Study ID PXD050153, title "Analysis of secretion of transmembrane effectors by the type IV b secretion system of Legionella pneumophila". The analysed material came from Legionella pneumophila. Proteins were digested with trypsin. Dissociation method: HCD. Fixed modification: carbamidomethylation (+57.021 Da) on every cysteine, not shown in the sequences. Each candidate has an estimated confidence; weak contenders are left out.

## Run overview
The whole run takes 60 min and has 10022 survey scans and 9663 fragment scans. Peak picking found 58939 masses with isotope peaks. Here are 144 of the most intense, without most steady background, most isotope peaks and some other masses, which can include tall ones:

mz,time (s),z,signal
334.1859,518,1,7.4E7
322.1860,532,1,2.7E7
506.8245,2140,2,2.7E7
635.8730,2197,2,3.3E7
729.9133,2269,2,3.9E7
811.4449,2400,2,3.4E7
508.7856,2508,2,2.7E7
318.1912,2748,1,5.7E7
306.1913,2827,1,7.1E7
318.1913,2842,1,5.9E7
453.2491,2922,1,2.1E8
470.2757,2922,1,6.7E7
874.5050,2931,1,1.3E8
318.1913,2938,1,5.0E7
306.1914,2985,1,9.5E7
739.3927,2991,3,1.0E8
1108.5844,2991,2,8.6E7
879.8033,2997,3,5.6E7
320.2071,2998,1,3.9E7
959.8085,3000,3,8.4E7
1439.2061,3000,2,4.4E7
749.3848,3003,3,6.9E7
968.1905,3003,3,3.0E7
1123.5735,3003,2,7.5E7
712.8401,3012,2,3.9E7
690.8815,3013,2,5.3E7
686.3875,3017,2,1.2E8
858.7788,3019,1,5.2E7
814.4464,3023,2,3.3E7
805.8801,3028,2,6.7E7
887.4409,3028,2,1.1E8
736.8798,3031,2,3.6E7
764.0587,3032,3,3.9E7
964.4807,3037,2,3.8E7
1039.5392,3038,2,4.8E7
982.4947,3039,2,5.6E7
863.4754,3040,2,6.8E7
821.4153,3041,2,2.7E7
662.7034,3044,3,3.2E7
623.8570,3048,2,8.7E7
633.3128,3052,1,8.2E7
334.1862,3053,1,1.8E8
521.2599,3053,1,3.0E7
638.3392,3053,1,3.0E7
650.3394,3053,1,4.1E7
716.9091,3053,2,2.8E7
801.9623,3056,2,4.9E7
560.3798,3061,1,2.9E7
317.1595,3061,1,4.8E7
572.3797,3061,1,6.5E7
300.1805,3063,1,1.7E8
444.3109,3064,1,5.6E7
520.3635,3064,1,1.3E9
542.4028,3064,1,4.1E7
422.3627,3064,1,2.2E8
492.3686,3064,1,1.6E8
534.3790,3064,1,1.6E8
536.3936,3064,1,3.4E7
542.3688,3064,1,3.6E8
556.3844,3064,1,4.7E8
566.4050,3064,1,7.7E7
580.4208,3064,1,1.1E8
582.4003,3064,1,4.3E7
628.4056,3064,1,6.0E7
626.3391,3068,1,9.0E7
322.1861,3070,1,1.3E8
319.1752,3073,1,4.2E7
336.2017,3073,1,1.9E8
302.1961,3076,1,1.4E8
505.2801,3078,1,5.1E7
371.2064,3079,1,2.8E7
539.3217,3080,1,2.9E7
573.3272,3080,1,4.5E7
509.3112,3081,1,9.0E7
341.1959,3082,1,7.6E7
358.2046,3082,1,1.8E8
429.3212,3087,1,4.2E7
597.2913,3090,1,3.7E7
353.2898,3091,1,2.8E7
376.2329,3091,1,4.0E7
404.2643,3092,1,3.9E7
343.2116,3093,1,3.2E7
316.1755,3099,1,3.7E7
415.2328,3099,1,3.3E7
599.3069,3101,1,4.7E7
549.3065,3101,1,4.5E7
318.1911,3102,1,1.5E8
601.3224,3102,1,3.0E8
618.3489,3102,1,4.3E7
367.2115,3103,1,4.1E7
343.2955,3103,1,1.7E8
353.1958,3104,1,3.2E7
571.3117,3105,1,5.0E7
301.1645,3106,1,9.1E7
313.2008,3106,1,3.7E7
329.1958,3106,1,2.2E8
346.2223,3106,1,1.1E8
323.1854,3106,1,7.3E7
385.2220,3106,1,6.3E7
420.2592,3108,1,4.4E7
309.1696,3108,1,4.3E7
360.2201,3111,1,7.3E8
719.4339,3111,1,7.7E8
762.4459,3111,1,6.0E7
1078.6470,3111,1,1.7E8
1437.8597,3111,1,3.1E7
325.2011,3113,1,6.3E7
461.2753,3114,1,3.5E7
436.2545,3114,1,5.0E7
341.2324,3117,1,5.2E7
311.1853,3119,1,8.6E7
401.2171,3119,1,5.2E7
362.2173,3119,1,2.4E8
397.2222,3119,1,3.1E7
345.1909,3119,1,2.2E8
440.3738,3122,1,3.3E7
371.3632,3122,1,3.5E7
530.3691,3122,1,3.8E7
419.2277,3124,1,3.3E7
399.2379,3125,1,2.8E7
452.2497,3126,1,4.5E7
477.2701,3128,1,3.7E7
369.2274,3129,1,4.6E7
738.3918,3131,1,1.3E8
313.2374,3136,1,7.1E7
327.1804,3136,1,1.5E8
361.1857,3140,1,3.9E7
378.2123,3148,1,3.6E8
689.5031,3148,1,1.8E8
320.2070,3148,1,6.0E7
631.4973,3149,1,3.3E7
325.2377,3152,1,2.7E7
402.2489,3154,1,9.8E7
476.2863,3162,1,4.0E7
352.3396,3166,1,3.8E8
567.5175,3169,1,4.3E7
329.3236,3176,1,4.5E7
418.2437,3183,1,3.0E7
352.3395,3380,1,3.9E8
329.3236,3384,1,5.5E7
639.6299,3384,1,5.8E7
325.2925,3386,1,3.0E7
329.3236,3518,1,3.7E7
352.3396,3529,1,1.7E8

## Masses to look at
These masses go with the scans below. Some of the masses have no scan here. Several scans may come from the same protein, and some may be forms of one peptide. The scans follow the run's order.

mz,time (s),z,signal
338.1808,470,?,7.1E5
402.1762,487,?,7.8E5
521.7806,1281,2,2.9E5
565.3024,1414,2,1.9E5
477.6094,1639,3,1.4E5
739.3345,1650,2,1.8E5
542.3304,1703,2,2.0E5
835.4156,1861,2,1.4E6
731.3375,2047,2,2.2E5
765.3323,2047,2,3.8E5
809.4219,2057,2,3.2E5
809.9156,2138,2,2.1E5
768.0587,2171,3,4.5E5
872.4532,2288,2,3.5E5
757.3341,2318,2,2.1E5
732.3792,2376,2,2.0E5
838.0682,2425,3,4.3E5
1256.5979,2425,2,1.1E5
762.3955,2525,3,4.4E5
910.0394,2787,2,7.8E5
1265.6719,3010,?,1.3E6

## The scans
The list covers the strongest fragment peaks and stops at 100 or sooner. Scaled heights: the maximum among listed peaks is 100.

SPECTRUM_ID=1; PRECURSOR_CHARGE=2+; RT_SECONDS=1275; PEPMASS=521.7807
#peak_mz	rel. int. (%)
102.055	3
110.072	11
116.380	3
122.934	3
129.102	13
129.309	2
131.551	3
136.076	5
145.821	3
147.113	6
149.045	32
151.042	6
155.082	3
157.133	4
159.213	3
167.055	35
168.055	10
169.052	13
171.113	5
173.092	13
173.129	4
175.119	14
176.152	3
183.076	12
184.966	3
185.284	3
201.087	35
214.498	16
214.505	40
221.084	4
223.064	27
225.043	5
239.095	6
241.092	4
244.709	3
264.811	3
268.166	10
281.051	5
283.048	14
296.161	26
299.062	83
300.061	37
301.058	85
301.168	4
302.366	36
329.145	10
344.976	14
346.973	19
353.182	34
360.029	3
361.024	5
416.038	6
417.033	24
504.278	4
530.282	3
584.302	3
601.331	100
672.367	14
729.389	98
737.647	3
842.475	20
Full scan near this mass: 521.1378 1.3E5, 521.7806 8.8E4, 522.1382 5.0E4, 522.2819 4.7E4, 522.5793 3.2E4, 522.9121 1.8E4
Suggested sequence: EAIGAPSLER, probability 0.99
Marked peaks: a1 at 102.055; a2 at 173.092; y1 at 175.119; b2-H2O at 183.076; b2 at 201.087; b3-H2O at 296.161; y5 2+ at 301.168; b4-H2O at 353.182; y4 at 504.278; y5-NH3 at 584.302; y5 at 601.331; y6 at 672.367; y7 at 729.389; y8 at 842.475

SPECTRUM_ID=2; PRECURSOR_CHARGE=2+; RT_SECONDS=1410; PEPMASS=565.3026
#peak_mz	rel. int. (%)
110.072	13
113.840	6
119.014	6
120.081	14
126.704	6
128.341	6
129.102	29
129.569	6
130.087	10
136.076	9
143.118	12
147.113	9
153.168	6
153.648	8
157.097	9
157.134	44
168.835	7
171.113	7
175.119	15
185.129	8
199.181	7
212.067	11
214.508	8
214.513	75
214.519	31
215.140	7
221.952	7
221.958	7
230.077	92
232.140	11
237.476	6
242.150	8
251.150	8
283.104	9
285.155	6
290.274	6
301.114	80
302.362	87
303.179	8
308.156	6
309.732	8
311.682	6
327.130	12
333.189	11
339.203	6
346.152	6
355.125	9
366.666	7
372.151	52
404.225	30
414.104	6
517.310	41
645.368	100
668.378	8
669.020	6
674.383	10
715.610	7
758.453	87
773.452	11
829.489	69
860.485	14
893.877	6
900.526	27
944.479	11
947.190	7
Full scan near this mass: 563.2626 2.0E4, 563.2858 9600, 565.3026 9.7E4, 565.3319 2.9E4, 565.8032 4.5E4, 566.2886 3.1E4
Suggested sequence: DNAAIQIATGR, probability 0.99
Marked peaks: int(AI-CO) at 157.134; y1 at 175.119; int(AI) at 185.129; b2-H2O at 212.067; b2 at 230.077; y2 at 232.140; int(IQ) at 242.150; b3-H2O at 283.104; b3 at 301.114; y3 at 333.189; b4-NH3 at 355.125; b4 at 372.151; y4 at 404.225; y5 at 517.310; y6 at 645.368; y7 at 758.453; y8 at 829.489; y9 at 900.526

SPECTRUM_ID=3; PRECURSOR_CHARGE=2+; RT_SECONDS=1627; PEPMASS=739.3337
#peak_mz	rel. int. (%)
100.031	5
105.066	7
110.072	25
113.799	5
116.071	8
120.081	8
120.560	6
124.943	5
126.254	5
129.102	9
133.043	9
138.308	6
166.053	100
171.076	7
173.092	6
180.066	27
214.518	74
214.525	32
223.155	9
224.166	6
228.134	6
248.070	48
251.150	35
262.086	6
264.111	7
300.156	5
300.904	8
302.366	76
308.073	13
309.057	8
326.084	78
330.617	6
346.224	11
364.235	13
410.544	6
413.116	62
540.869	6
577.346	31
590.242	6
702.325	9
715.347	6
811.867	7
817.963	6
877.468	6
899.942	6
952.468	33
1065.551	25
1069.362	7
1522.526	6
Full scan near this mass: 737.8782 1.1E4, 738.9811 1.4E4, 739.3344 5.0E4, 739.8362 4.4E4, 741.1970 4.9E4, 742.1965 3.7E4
Suggested sequence: HLINVCTNISCM(ox), probability 0.99
Marked peaks: immonium H at 110.072; immonium C(cam) at 133.043; y1 at 166.053; a2 at 223.155; int(IN) at 228.134; int(SC) at 248.070; b2 at 251.150; y2-CH4SO at 262.086; y2-H2O at 308.073; y2 at 326.084; b3-H2O at 346.224; b3 at 364.235; y3 at 413.116; b5 at 577.346; b8 at 952.468; b9 at 1065.551

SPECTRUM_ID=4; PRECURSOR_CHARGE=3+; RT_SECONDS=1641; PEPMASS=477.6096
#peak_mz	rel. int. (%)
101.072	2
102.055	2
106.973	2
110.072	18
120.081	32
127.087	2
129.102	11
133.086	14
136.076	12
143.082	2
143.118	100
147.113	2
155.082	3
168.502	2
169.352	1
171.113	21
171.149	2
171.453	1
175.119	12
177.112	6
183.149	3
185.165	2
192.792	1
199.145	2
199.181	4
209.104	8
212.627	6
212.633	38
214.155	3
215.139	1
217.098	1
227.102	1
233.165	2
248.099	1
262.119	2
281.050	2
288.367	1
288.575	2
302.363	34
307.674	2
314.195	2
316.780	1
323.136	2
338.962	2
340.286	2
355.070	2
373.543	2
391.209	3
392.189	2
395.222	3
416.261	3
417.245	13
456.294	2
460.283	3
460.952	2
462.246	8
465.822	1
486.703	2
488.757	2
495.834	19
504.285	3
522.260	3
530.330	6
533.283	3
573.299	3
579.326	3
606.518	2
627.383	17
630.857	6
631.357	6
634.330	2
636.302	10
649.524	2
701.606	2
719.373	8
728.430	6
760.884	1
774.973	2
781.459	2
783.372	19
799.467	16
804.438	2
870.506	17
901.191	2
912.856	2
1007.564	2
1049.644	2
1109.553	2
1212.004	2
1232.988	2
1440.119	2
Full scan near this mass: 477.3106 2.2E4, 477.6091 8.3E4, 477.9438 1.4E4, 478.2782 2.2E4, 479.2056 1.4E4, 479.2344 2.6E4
Suggested sequence: GLGPVHAATPILER, probability 0.99
Marked peaks: immonium E at 102.055; immonium H at 110.072; int(GP-CO) at 127.087; int(AA) at 143.082; a2 at 143.118; int(GP) at 155.082; b2 at 171.113; y1 at 175.119; int(HA) at 209.104; b7-H2O 2+ at 307.674; y5 2+ at 314.195; int(GPVH) at 391.209; y3 at 417.245; y9 2+ at 504.285; y4 at 530.330; y5 at 627.383; y12 2+ at 630.857; y12 2+ isotope at 631.357; y6 at 728.430; y7-H2O at 781.459; y7 at 799.467; b9 at 804.438; y8 at 870.506; y9 at 1007.564

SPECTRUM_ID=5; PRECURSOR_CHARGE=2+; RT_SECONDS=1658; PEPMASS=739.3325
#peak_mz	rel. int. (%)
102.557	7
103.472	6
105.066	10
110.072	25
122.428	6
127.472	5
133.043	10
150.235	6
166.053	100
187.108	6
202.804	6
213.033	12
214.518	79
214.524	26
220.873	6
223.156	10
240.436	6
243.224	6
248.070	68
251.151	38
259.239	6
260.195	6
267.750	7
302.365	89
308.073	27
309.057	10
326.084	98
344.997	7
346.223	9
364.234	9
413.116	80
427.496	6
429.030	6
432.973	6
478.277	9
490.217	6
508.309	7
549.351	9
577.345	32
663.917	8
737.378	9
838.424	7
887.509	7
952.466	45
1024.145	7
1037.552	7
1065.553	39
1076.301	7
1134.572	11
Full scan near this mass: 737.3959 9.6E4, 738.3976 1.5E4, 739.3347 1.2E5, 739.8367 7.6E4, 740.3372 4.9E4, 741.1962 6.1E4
Same precursor as scan 3. Shared peaks include that scan's b2, b3, b5, b8, b9, y1, y2 and y3.
Suggested sequence: HLINVCTNISCM(ox), probability 0.99
Marked peaks: immonium H at 110.072; immonium C(cam) at 133.043; y1 at 166.053; a2 at 223.156; int(SC) at 248.070; b2 at 251.151; y2-H2O at 308.073; y2 at 326.084; b3-H2O at 346.223; b3 at 364.234; y3 at 413.116; b4 at 478.277; a5 at 549.351; b5 at 577.345; b6 at 737.378; b7 at 838.424; b8 at 952.466; a9 at 1037.552; b9 at 1065.553; b10-H2O at 1134.572

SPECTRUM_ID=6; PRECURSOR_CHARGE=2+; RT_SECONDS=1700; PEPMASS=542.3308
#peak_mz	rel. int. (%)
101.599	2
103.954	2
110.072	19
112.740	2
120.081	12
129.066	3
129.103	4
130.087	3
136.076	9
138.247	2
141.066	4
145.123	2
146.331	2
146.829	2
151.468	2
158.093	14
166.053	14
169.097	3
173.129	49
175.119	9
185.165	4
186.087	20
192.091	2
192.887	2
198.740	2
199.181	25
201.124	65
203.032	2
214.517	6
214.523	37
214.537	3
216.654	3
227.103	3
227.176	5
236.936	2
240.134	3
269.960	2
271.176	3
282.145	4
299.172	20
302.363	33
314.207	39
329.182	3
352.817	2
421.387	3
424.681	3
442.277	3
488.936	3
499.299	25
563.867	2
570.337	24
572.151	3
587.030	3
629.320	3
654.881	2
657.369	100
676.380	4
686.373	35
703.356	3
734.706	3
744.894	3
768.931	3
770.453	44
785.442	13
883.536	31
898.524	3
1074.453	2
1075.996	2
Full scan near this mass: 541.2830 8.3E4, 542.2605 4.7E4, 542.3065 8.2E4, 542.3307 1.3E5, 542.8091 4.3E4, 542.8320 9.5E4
Suggested sequence: SILISAGPAVR, probability 0.99
Marked peaks: int(AG) at 129.066; y1-NH3 at 158.093; int(PA) at 169.097; a2 at 173.129; y1 at 175.119; int(IL-CO) at 199.181; b2 at 201.124; int(IL) at 227.176; b3 at 314.207; int(ISAG) at 329.182; y4 at 442.277; y5 at 499.299; y6 at 570.337; y7 at 657.369; y8 at 770.453; y9 at 883.536
Probable co-eluting peptide: NAIVPELEAK, 2+, precursor 542.31. Ions: b2 at 186.087; b3 at 299.172; y6 at 686.373; y7 at 785.442; y8 at 898.524

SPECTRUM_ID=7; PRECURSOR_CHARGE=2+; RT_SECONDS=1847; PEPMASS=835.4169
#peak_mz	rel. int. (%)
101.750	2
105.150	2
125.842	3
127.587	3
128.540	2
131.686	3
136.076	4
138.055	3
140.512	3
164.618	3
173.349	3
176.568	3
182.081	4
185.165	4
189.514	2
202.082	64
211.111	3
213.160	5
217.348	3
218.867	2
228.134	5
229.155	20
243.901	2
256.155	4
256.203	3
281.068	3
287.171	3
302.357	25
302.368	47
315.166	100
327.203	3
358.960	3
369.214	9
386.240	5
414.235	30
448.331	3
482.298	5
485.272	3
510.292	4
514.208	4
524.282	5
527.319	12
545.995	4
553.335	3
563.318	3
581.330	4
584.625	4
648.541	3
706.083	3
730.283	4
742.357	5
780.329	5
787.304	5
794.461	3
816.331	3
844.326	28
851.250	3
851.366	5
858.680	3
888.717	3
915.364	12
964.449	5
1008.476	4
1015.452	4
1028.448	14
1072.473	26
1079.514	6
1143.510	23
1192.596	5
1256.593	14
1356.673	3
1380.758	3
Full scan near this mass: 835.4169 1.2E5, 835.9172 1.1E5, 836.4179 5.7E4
Suggested sequence: SNLVLAGGTDAM(ox)SHAPL, probability 0.99
Marked peaks: int(LV-CO) at 185.165; b2 at 202.082; int(LV) at 213.160; int(NL) at 228.134; y2 at 229.155; a3 at 287.171; b3 at 315.166; int(NLV) at 327.203; a4 at 386.240; b4 at 414.235; b5-NH3 at 510.292; y5 at 524.282; b5 at 527.319; b6-NH3 at 581.330; y7 at 742.357; y11-CH4SO at 1008.476; y10 at 1015.452; y11 at 1072.473; y12-CH4SO at 1079.514; y12 at 1143.510; y13-CH4SO at 1192.596; y13 at 1256.593

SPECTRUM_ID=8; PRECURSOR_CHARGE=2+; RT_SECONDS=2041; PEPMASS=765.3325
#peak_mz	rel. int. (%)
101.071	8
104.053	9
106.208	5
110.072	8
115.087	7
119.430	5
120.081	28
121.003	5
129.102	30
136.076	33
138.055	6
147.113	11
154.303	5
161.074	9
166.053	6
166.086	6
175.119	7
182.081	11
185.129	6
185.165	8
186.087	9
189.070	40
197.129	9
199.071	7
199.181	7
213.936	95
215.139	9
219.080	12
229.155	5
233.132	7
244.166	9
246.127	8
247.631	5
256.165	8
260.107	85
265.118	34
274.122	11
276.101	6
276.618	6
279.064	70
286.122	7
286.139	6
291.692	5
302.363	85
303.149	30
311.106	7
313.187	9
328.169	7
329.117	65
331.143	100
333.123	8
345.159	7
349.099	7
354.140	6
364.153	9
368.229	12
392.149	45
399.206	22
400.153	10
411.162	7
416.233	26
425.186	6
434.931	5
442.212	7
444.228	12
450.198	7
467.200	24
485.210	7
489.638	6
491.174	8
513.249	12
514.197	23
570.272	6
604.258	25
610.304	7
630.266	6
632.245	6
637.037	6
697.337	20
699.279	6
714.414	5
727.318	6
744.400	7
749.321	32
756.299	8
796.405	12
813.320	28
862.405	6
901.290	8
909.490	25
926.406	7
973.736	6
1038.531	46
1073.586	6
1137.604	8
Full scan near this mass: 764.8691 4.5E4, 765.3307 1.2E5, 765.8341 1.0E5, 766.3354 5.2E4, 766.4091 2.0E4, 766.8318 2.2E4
Suggested sequence: GMAAICIGGGQGGAM(ox)Y, probability 0.99
Marked peaks: immonium Q at 101.071; immonium M at 104.053; immonium Y at 136.076; a2 at 161.074; y1 at 182.081; int(GGA) at 186.087; b2 at 189.070; int(AAI) at 256.165; b3 at 260.107; y2-CH4SO at 265.118; int(MAA) at 274.122; int(GAM(ox)) at 276.101; a4 at 303.149; y2-H2O at 311.106; y2 at 329.117; b4 at 331.143; int(GGAM(ox)) at 333.123; int(AIC) at 345.159; y3 at 400.153; a5 at 416.233; b5 at 444.228; y5-CH4SO at 450.198; y5 at 514.197; b6 at 604.258; y7 at 699.279; y9-CH4SO at 749.321; y8 at 756.299; y9 at 813.320; y10-CH4SO at 862.405; y10 at 926.406

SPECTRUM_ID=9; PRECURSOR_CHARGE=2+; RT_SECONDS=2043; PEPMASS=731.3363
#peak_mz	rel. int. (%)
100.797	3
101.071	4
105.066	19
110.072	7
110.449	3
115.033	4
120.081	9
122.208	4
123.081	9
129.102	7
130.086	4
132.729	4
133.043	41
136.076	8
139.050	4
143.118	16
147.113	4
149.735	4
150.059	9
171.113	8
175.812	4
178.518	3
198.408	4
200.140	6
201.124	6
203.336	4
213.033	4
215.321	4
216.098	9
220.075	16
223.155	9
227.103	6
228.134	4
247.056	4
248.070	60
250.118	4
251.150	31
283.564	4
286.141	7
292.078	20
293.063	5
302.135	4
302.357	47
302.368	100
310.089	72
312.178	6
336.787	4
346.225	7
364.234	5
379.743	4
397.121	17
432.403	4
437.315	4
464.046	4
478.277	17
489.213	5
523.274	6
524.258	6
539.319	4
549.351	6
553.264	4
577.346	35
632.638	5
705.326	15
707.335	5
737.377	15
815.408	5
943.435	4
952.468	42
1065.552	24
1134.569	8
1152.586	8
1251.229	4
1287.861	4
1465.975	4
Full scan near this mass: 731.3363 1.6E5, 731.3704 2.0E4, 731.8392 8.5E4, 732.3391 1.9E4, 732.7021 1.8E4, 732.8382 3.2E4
Compared with scan 5, the neutral mass is about 15.99 Da lighter. The peaks in common include scan 5's b2, b3, b4, b5, b6, b8 and b9. Shifted by that mass: scan 5's y1 to 150.059, y2 to 310.089, y3 to 397.121.
Suggested sequence: HLINVCTNISCM, probability 0.99
Marked peaks: immonium H at 110.072; immonium C(cam) at 133.043; y1 at 150.059; a2 at 223.155; b2 at 251.150; y2-H2O at 292.078; y2 at 310.089; b3-H2O at 346.225; b3 at 364.234; y3 at 397.121; b4 at 478.277; int(CTNI) at 489.213; a5 at 549.351; b5 at 577.346; b6 at 737.377; b8 at 952.468; b9 at 1065.552; b10-H2O at 1134.569; b10 at 1152.586

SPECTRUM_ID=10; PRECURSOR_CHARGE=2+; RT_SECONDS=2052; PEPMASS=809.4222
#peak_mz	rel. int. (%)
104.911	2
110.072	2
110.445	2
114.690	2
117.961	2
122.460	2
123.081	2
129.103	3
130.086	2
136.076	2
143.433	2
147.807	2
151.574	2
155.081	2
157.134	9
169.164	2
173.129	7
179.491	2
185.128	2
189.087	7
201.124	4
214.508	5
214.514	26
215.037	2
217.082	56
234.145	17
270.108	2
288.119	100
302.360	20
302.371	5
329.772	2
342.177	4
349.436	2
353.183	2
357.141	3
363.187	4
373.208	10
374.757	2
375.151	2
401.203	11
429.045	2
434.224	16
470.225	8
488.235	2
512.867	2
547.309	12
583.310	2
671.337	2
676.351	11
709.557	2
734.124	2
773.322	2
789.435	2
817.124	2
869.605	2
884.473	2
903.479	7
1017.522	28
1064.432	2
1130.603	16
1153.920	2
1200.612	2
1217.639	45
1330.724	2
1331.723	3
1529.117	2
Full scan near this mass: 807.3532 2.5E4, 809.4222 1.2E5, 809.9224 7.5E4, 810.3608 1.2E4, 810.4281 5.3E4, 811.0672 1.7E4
Suggested sequence: SEAISINNLEIAESK, probability 0.99
Marked peaks: y1-H2O at 129.103; y1-NH3 at 130.086; int(AI-CO) at 157.134; int(IS-CO) at 173.129; int(AI) at 185.128; a2 at 189.087; int(IS) at 201.124; b2 at 217.082; y2 at 234.145; b3-H2O at 270.108; b3 at 288.119; int(INN) at 342.177; y3 at 363.187; a4 at 373.208; b4 at 401.203; y4 at 434.224; b5-H2O at 470.225; b5 at 488.235; y5 at 547.309; b6-H2O at 583.310; y6 at 676.351; y7 at 789.435; y8 at 903.479; y9 at 1017.522; y10 at 1130.603; y11-NH3 at 1200.612; y11 at 1217.639; y12 at 1330.724; y12 isotope at 1331.723

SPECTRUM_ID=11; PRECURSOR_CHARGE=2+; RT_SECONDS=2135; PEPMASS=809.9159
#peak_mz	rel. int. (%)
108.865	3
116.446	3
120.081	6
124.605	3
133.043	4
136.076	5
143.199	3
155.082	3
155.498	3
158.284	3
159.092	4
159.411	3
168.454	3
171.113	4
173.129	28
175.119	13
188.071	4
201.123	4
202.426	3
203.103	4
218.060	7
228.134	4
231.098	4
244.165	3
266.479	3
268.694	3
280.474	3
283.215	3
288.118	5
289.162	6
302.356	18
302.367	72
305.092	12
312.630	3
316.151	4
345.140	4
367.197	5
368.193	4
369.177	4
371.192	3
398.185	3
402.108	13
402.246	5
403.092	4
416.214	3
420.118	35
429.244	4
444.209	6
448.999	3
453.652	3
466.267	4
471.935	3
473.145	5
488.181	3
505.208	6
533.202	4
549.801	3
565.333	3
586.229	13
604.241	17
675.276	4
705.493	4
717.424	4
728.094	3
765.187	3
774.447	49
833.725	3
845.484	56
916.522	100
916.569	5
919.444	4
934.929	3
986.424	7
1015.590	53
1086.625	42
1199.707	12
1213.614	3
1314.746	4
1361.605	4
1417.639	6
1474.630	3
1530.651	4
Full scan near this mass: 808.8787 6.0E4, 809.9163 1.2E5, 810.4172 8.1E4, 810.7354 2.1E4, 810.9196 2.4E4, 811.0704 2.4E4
Suggested sequence: CGSDLAVAAGTTLLNR, probability 0.99
Marked peaks: a1 at 133.043; int(AV) at 171.113; y1 at 175.119; int(TT) at 203.103; b2 at 218.060; int(LN) at 228.134; y2 at 289.162; b3 at 305.092; int(SDL) at 316.151; b4-H2O at 402.108; y3 at 402.246; b4 at 420.118; a5 at 505.208; b5 at 533.202; b6-H2O at 586.229; b6 at 604.241; y6 at 717.424; y7 at 774.447; y8 at 845.484; y9 at 916.522; y10 at 1015.590; y11 at 1086.625; y12 at 1199.707; y13 at 1314.746

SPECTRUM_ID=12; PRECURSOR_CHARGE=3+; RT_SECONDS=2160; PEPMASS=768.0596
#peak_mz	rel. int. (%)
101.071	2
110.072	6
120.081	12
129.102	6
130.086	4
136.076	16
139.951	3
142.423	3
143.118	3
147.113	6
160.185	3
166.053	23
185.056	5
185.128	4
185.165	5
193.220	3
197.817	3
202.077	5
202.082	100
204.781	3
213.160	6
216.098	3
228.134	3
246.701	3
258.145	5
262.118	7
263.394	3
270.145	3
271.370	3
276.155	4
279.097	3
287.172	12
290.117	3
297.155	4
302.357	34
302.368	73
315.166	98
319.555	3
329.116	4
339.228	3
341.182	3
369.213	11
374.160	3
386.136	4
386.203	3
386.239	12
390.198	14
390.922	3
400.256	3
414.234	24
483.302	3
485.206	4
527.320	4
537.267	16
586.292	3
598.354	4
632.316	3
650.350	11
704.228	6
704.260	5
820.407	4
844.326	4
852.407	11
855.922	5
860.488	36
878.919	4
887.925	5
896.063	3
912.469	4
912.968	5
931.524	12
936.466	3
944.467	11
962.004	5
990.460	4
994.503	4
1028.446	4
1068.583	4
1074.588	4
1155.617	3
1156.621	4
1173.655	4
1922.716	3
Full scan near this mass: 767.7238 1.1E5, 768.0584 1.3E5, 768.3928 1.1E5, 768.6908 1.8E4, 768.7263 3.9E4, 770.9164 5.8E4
Suggested sequence: SNLVLAGGTDAM(ox)SHAPLLFNEK with an M+1 precursor, probability 0.99
Marked peaks: immonium H at 110.072; immonium F at 120.081; y1-H2O at 129.102; y1-NH3 at 130.086; y1 at 147.113; b2-NH3 at 185.056; int(LA) at 185.128; int(LV-CO) at 185.165; b2 at 202.082; int(LV) at 213.160; int(GGT) at 216.098; int(NL) at 228.134; y2-H2O at 258.145; int(FN) at 262.118; y2 at 276.155; a3 at 287.172; b3-H2O at 297.155; b3 at 315.166; a4 at 386.239; y3 at 390.198; b4 at 414.234; b5 at 527.320; y4 at 537.267; b6 at 598.354; y5 at 650.350; y16-CH4SO 2+ at 820.407; y16 2+ at 852.407; y17-CH4SO 2+ at 855.922; y7 at 860.488; y17-H2O 2+ at 878.919; y17 2+ at 887.925; y18-CH4SO 2+ at 912.469; y18-CH4SO 2+ isotope at 912.968; y8 at 931.524; y18 2+ at 944.467; y9 at 1068.583; y10 at 1155.617; y10 isotope at 1156.621

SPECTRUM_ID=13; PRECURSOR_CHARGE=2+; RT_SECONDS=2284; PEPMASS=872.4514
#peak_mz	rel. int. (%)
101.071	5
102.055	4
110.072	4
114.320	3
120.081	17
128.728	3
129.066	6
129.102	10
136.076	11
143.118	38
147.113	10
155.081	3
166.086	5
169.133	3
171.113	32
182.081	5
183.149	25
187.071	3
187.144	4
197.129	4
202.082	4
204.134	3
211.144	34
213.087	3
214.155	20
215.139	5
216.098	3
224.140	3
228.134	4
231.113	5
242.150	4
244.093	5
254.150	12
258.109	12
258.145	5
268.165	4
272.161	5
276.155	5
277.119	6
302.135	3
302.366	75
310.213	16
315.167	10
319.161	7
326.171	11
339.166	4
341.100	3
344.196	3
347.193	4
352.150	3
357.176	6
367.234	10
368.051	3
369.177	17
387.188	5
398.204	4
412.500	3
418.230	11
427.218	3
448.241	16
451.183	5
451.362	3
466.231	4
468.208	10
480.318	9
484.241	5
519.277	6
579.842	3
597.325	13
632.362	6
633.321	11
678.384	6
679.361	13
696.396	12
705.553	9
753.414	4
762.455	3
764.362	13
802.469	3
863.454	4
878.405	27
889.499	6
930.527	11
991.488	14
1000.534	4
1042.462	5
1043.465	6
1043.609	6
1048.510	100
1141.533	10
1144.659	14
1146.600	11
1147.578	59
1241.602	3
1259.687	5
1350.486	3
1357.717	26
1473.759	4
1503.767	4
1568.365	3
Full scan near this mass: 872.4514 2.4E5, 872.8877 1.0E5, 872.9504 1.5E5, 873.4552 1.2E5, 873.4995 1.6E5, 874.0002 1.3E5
Suggested sequence: GLTDPIVGLNMGQTAEK, probability 0.99
Marked peaks: immonium Q at 101.071; immonium E at 102.055; y1-H2O at 129.102; a2 at 143.118; y1 at 147.113; b2 at 171.113; int(PI-CO) at 183.149; int(LT-CO) at 187.144; int(LT-H2O) at 197.129; int(PI) at 211.144; int(DP) at 213.087; int(LT) at 215.139; int(LN) at 228.134; b3-H2O at 254.150; y2-H2O at 258.145; b3 at 272.161; y2 at 276.155; int(TAE) at 302.135; int(PIV) at 310.213; int(DPI) at 326.171; y3 at 347.193; int(PIVG) at 367.234; b4-H2O at 369.177; b4 at 387.188; int(LTDP) at 427.218; y4 at 448.241; b5-H2O at 466.231; int(PIVGL) at 480.318; b5 at 484.241; b6 at 597.325; y6 at 633.321; b7-H2O at 678.384; y13 2+ at 679.361; b7 at 696.396; b8 at 753.414; y7 at 764.362; p-H2O 2+ at 863.454; y8 at 878.405; y9 at 991.488; y10 at 1048.510; y11 at 1147.578; y13 at 1357.717

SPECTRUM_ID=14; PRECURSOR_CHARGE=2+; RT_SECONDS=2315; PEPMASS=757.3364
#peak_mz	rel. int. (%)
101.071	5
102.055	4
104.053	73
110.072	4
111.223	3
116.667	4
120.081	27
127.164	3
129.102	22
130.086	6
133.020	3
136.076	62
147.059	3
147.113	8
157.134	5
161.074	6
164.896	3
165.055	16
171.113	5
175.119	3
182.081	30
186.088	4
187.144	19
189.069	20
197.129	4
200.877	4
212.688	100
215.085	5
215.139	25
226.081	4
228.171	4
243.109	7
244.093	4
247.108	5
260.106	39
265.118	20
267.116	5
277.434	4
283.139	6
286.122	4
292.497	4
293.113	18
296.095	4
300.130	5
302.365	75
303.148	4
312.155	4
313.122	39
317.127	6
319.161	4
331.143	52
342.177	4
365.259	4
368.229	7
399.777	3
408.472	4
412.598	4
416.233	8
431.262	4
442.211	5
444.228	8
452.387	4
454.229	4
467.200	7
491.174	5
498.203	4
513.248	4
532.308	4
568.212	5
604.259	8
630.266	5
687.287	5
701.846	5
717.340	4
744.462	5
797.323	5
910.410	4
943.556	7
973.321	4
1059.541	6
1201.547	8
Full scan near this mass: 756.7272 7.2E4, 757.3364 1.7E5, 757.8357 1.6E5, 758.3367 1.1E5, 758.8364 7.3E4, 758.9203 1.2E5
Relative to scan 8, the neutral mass is about 15.99 Da lighter. Recurring here: scan 8's b2, b3, b4, b5, b6 and y1. Moved by the same mass: scan 8's y2 to 313.122, y5 to 498.203, y9 to 797.323, y10 to 910.410.
Suggested sequence: GMAAICIGGGQGGAMY, probability 0.99
Marked peaks: immonium Q at 101.071; immonium M at 104.053; immonium Y at 136.076; a2 at 161.074; y1 at 182.081; int(GGA) at 186.088; b2 at 189.069; int(GGQ) at 243.109; b3 at 260.106; int(GGGQ) at 300.130; a4 at 303.148; y2 at 313.122; int(GGAM) at 317.127; b4 at 331.143; a5 at 416.233; b5 at 444.228; y5 at 498.203; b6 at 604.259; b7 at 717.340; y9 at 797.323; y10 at 910.410; b14 at 1201.547

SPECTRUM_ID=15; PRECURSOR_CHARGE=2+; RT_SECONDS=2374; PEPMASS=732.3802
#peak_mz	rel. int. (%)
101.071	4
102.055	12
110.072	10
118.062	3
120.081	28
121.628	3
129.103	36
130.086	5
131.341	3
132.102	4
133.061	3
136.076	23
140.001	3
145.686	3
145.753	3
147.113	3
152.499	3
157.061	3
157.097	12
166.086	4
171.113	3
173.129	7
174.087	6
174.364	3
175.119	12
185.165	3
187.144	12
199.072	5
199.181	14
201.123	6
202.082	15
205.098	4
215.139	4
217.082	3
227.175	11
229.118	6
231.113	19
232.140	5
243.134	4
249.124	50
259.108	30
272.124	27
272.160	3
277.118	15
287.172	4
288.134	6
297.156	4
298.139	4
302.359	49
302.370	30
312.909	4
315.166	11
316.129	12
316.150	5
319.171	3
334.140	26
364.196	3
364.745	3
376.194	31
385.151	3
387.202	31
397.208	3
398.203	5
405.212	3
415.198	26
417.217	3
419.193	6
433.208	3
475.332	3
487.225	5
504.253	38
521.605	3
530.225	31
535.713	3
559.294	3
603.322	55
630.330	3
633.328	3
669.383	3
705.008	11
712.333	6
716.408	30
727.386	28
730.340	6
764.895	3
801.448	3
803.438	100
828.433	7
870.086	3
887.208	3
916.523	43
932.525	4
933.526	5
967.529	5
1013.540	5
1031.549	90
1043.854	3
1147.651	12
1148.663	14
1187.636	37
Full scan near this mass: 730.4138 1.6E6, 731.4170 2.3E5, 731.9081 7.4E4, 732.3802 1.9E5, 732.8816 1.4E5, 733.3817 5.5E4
Suggested sequence: EFGVDLSLVQGSGR, probability 0.99
Marked peaks: immonium Q at 101.071; a1 at 102.055; immonium F at 120.081; int(GV-CO) at 129.103; int(GV) at 157.097; int(LS-CO) at 173.129; y1 at 175.119; int(LS) at 201.123; int(GSG) at 202.082; int(FG) at 205.098; int(DL) at 229.118; y2 at 232.140; a2 at 249.124; b2-H2O at 259.108; int(GVD) at 272.124; b2 at 277.118; int(DLS-H2O) at 298.139; b3-H2O at 316.129; int(DLS) at 316.150; y3 at 319.171; b3 at 334.140; y4 at 376.194; a4 at 405.212; b4-H2O at 415.198; int(FGVD) at 419.193; b4 at 433.208; y5-NH3 at 487.225; y5 at 504.253; b5-H2O at 530.225; y6 at 603.322; y7 at 716.408; b7-H2O at 730.340; y8 at 803.438; y9 at 916.523; y10-H2O at 1013.540; y10 at 1031.549; y12 at 1187.636

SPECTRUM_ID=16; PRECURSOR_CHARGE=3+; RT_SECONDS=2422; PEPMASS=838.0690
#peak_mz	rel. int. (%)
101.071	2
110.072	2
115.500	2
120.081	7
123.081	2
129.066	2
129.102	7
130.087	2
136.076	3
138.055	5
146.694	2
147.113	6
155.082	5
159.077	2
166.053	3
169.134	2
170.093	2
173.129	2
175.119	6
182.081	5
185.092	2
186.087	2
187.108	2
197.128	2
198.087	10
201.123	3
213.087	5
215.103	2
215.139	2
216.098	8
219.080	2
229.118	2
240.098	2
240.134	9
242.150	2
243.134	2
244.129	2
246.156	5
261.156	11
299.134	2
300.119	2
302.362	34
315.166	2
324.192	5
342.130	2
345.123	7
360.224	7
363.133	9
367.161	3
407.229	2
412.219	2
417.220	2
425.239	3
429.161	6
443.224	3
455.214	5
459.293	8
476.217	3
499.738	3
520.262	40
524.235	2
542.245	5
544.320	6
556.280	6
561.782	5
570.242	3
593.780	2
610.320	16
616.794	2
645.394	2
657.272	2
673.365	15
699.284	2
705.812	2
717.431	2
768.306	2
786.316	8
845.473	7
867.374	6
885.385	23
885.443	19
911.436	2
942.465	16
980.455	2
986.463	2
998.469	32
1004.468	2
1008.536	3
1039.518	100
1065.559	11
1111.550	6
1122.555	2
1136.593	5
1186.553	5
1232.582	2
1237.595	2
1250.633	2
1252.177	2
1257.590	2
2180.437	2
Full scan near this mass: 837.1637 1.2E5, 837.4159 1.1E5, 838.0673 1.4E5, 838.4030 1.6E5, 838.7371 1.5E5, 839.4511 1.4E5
Suggested sequence: SPDELDEVIIGSAM(ox)PGPDEANIAR, probability 0.99
Marked peaks: int(PG) at 155.082; int(SA) at 159.077; y1 at 175.119; b2 at 185.092; int(AN) at 186.087; int(GSA-H2O) at 198.087; int(LD-CO) at 201.123; int(PD) at 213.087; int(EL-CO) at 215.139; int(GSA) at 216.098; int(AM(ox)) at 219.080; int(LD) at 229.118; int(EL) at 243.134; y2 at 246.156; b3 at 300.119; int(PDE) at 342.130; int(GSAM(ox)) at 363.133; int(PGPD) at 367.161; b4 at 429.161; y8 2+ at 443.224; int(PDEL) at 455.214; y10 2+ at 520.262; b5-H2O at 524.235; b5 at 542.245; y5 at 544.320; y11-CH4SO 2+ at 561.782; int(PDELD) at 570.242; y11 2+ at 593.780; b6 at 657.272; y6 at 673.365; int(PDELDE) at 699.284; b7-H2O at 768.306; b7 at 786.316; b8-H2O at 867.374; b8 at 885.385; y8 at 885.443; y9 at 942.465; b9-H2O at 980.455; b9 at 998.469; y10 at 1039.518; b10 at 1111.550; y11-CH4SO at 1122.555; y11 at 1186.553; b12-H2O at 1237.595; y12 at 1257.590

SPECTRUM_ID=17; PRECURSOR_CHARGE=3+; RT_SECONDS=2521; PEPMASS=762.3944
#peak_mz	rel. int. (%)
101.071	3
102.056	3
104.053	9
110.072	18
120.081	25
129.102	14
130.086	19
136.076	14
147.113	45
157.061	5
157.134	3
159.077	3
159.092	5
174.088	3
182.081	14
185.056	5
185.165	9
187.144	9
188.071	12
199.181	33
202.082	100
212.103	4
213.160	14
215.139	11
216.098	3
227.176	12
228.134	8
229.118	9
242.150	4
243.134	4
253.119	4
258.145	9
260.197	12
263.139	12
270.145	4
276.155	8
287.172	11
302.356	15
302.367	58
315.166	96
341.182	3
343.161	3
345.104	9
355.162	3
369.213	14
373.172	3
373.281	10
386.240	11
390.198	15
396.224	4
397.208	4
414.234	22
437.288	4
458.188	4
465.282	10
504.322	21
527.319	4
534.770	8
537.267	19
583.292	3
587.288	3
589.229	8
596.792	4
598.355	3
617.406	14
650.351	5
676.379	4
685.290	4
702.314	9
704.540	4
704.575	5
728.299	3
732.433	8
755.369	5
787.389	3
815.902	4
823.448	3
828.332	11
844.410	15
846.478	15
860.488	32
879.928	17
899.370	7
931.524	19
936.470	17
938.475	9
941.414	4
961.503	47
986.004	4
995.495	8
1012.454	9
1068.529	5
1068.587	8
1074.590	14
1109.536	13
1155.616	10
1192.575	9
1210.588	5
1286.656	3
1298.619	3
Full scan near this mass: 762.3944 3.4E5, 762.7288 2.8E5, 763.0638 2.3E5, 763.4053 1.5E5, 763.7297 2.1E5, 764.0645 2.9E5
Compared with scan 7, the neutral mass is about 615.34 Da heavier. Shared peaks include scan 7's b2, b3, b4 and b5.
Suggested sequence: SNLVLAGGTDAMSHAPLLFNEK, probability 0.99
Marked peaks: immonium E at 102.056; immonium M at 104.053; immonium H at 110.072; immonium F at 120.081; y1-H2O at 129.102; y1-NH3 at 130.086; y1 at 147.113; int(GT) at 159.077; a2 at 174.088; b2-NH3 at 185.056; int(LV-CO) at 185.165; int(LL-CO) at 199.181; b2 at 202.082; int(LV) at 213.160; int(GGT) at 216.098; int(LL) at 227.176; int(NL) at 228.134; int(LAG) at 242.150; y2-H2O at 258.145; y2 at 276.155; a3 at 287.172; b3 at 315.166; y3-NH3 at 373.172; a4 at 386.240; y3 at 390.198; b4-H2O at 396.224; b4-NH3 at 397.208; b4 at 414.234; b5 at 527.319; y4 at 537.267; b6 at 598.355; y5 at 650.351; y14 2+ at 787.389; y15 2+ at 815.902; y16 2+ at 844.410; y7 at 860.488; y17 2+ at 879.928; y8 at 931.524; y18 2+ at 936.470; y19 2+ at 986.004; y9 at 1068.587; y10 at 1155.616; y11 at 1286.656

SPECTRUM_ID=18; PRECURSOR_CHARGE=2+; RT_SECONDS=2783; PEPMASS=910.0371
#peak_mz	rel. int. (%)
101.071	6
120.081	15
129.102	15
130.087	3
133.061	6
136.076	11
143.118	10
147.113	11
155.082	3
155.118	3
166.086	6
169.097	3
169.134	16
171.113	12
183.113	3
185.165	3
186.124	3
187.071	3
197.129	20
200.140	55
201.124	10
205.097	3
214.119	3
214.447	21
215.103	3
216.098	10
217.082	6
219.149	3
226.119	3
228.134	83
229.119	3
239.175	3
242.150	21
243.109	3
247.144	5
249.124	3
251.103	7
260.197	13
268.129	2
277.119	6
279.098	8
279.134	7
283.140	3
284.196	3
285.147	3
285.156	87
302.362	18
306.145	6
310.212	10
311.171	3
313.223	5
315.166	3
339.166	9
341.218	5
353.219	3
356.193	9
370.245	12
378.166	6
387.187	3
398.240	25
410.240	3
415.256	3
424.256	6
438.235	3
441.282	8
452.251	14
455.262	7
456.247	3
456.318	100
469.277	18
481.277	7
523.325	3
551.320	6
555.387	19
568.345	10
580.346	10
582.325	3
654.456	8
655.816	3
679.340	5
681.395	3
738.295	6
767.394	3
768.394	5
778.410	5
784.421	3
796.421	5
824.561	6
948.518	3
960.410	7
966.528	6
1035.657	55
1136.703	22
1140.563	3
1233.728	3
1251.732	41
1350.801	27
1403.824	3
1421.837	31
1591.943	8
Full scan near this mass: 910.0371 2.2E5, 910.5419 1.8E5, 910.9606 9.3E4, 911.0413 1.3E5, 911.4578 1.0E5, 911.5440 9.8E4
Suggested sequence: NIGIAVDTPNGLVVPVIK, probability 0.99
Marked peaks: y1-H2O at 129.102; y1-NH3 at 130.087; int(IG-CO) at 143.118; y1 at 147.113; int(VP-CO) at 169.134; int(IG) at 171.113; int(VP) at 197.129; a2 at 200.140; int(VD) at 215.103; int(DT) at 217.082; b2 at 228.134; int(GIA) at 242.150; y2 at 260.197; b3-NH3 at 268.129; int(IGI) at 284.196; b3 at 285.156; int(PVI) at 310.212; int(GIAV) at 341.218; a4 at 370.245; int(AVDT) at 387.187; b4 at 398.240; a5 at 441.282; b5-NH3 at 452.251; y4 at 456.318; b5 at 469.277; int(PNGLV) at 481.277; b6-NH3 at 551.320; y5 at 555.387; b6 at 568.345; int(PNGLVV) at 580.346; y6 at 654.456; b8-NH3 at 767.394; b8 at 784.421; y8 at 824.561; y10 at 1035.657; y11 at 1136.703; y12-H2O at 1233.728; y12 at 1251.732; y13 at 1350.801; y14-H2O at 1403.824; y14 at 1421.837; y16 at 1591.943

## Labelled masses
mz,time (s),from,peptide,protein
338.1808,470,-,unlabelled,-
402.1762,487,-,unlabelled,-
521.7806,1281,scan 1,EAIGAPSLER,Thiolase (Q5ZV43)
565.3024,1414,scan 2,DNAAIQIATGR,Thiolase (Q5ZV43)
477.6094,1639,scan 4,GLGPVHAATPILER,Thiolase (Q5ZV43)
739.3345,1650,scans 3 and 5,HLINVCTNISCM(ox),NADH-quinone oxidoreductase subunit E (Q5ZRU2)
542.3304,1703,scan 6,SILISAGPAVR,aceF
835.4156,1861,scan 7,SNLVLAGGTDAM(ox)SHAPL,Thiolase (Q5ZV43)
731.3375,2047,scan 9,HLINVCTNISCM,NADH-quinone oxidoreductase subunit E (Q5ZRU2)
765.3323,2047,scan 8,GMAAICIGGGQGGAM(ox)Y,Thiolase (Q5ZV43)
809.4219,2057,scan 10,SEAISINNLEIAESK,aceF
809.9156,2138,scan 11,CGSDLAVAAGTTLLNR,Thiolase (Q5ZV43)
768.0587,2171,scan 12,SNLVLAGGTDAM(ox)SHAPLLFNEK with an M+1 precursor,Thiolase (Q5ZV43)
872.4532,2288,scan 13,GLTDPIVGLNMGQTAEK,Thiolase (Q5ZV43)
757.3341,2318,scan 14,GMAAICIGGGQGGAMY,Thiolase (Q5ZV43)
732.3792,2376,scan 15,EFGVDLSLVQGSGR,aceF
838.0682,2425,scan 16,SPDELDEVIIGSAM(ox)PGPDEANIAR,Thiolase (Q5ZV43)
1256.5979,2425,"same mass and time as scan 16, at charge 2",SPDELDEVIIGSAM(ox)PGPDEANIAR,Thiolase (Q5ZV43)
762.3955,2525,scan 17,SNLVLAGGTDAMSHAPLLFNEK,Thiolase (Q5ZV43)
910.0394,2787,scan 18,NIGIAVDTPNGLVVPVIK,aceF
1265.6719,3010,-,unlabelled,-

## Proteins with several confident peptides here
- Scans 1, 2, 4, 7, 8, 11, 12, 13, 14, 16 and 17: 9 peptides of Thiolase (lpg1597, Q5ZV43). These scans cover residues 32-47, 51-74, 103-135, 173-189, 312-325, 367-376 and 413-428 of its 439 residues.
- Scans 6, 10, 15 and 18: 4 peptides of Acetyltransferase component of pyruvate dehydrogenase complex (aceF, Q5ZVD7). These scans cover residues 237-262, 267-280 and 415-432 of its 550 residues.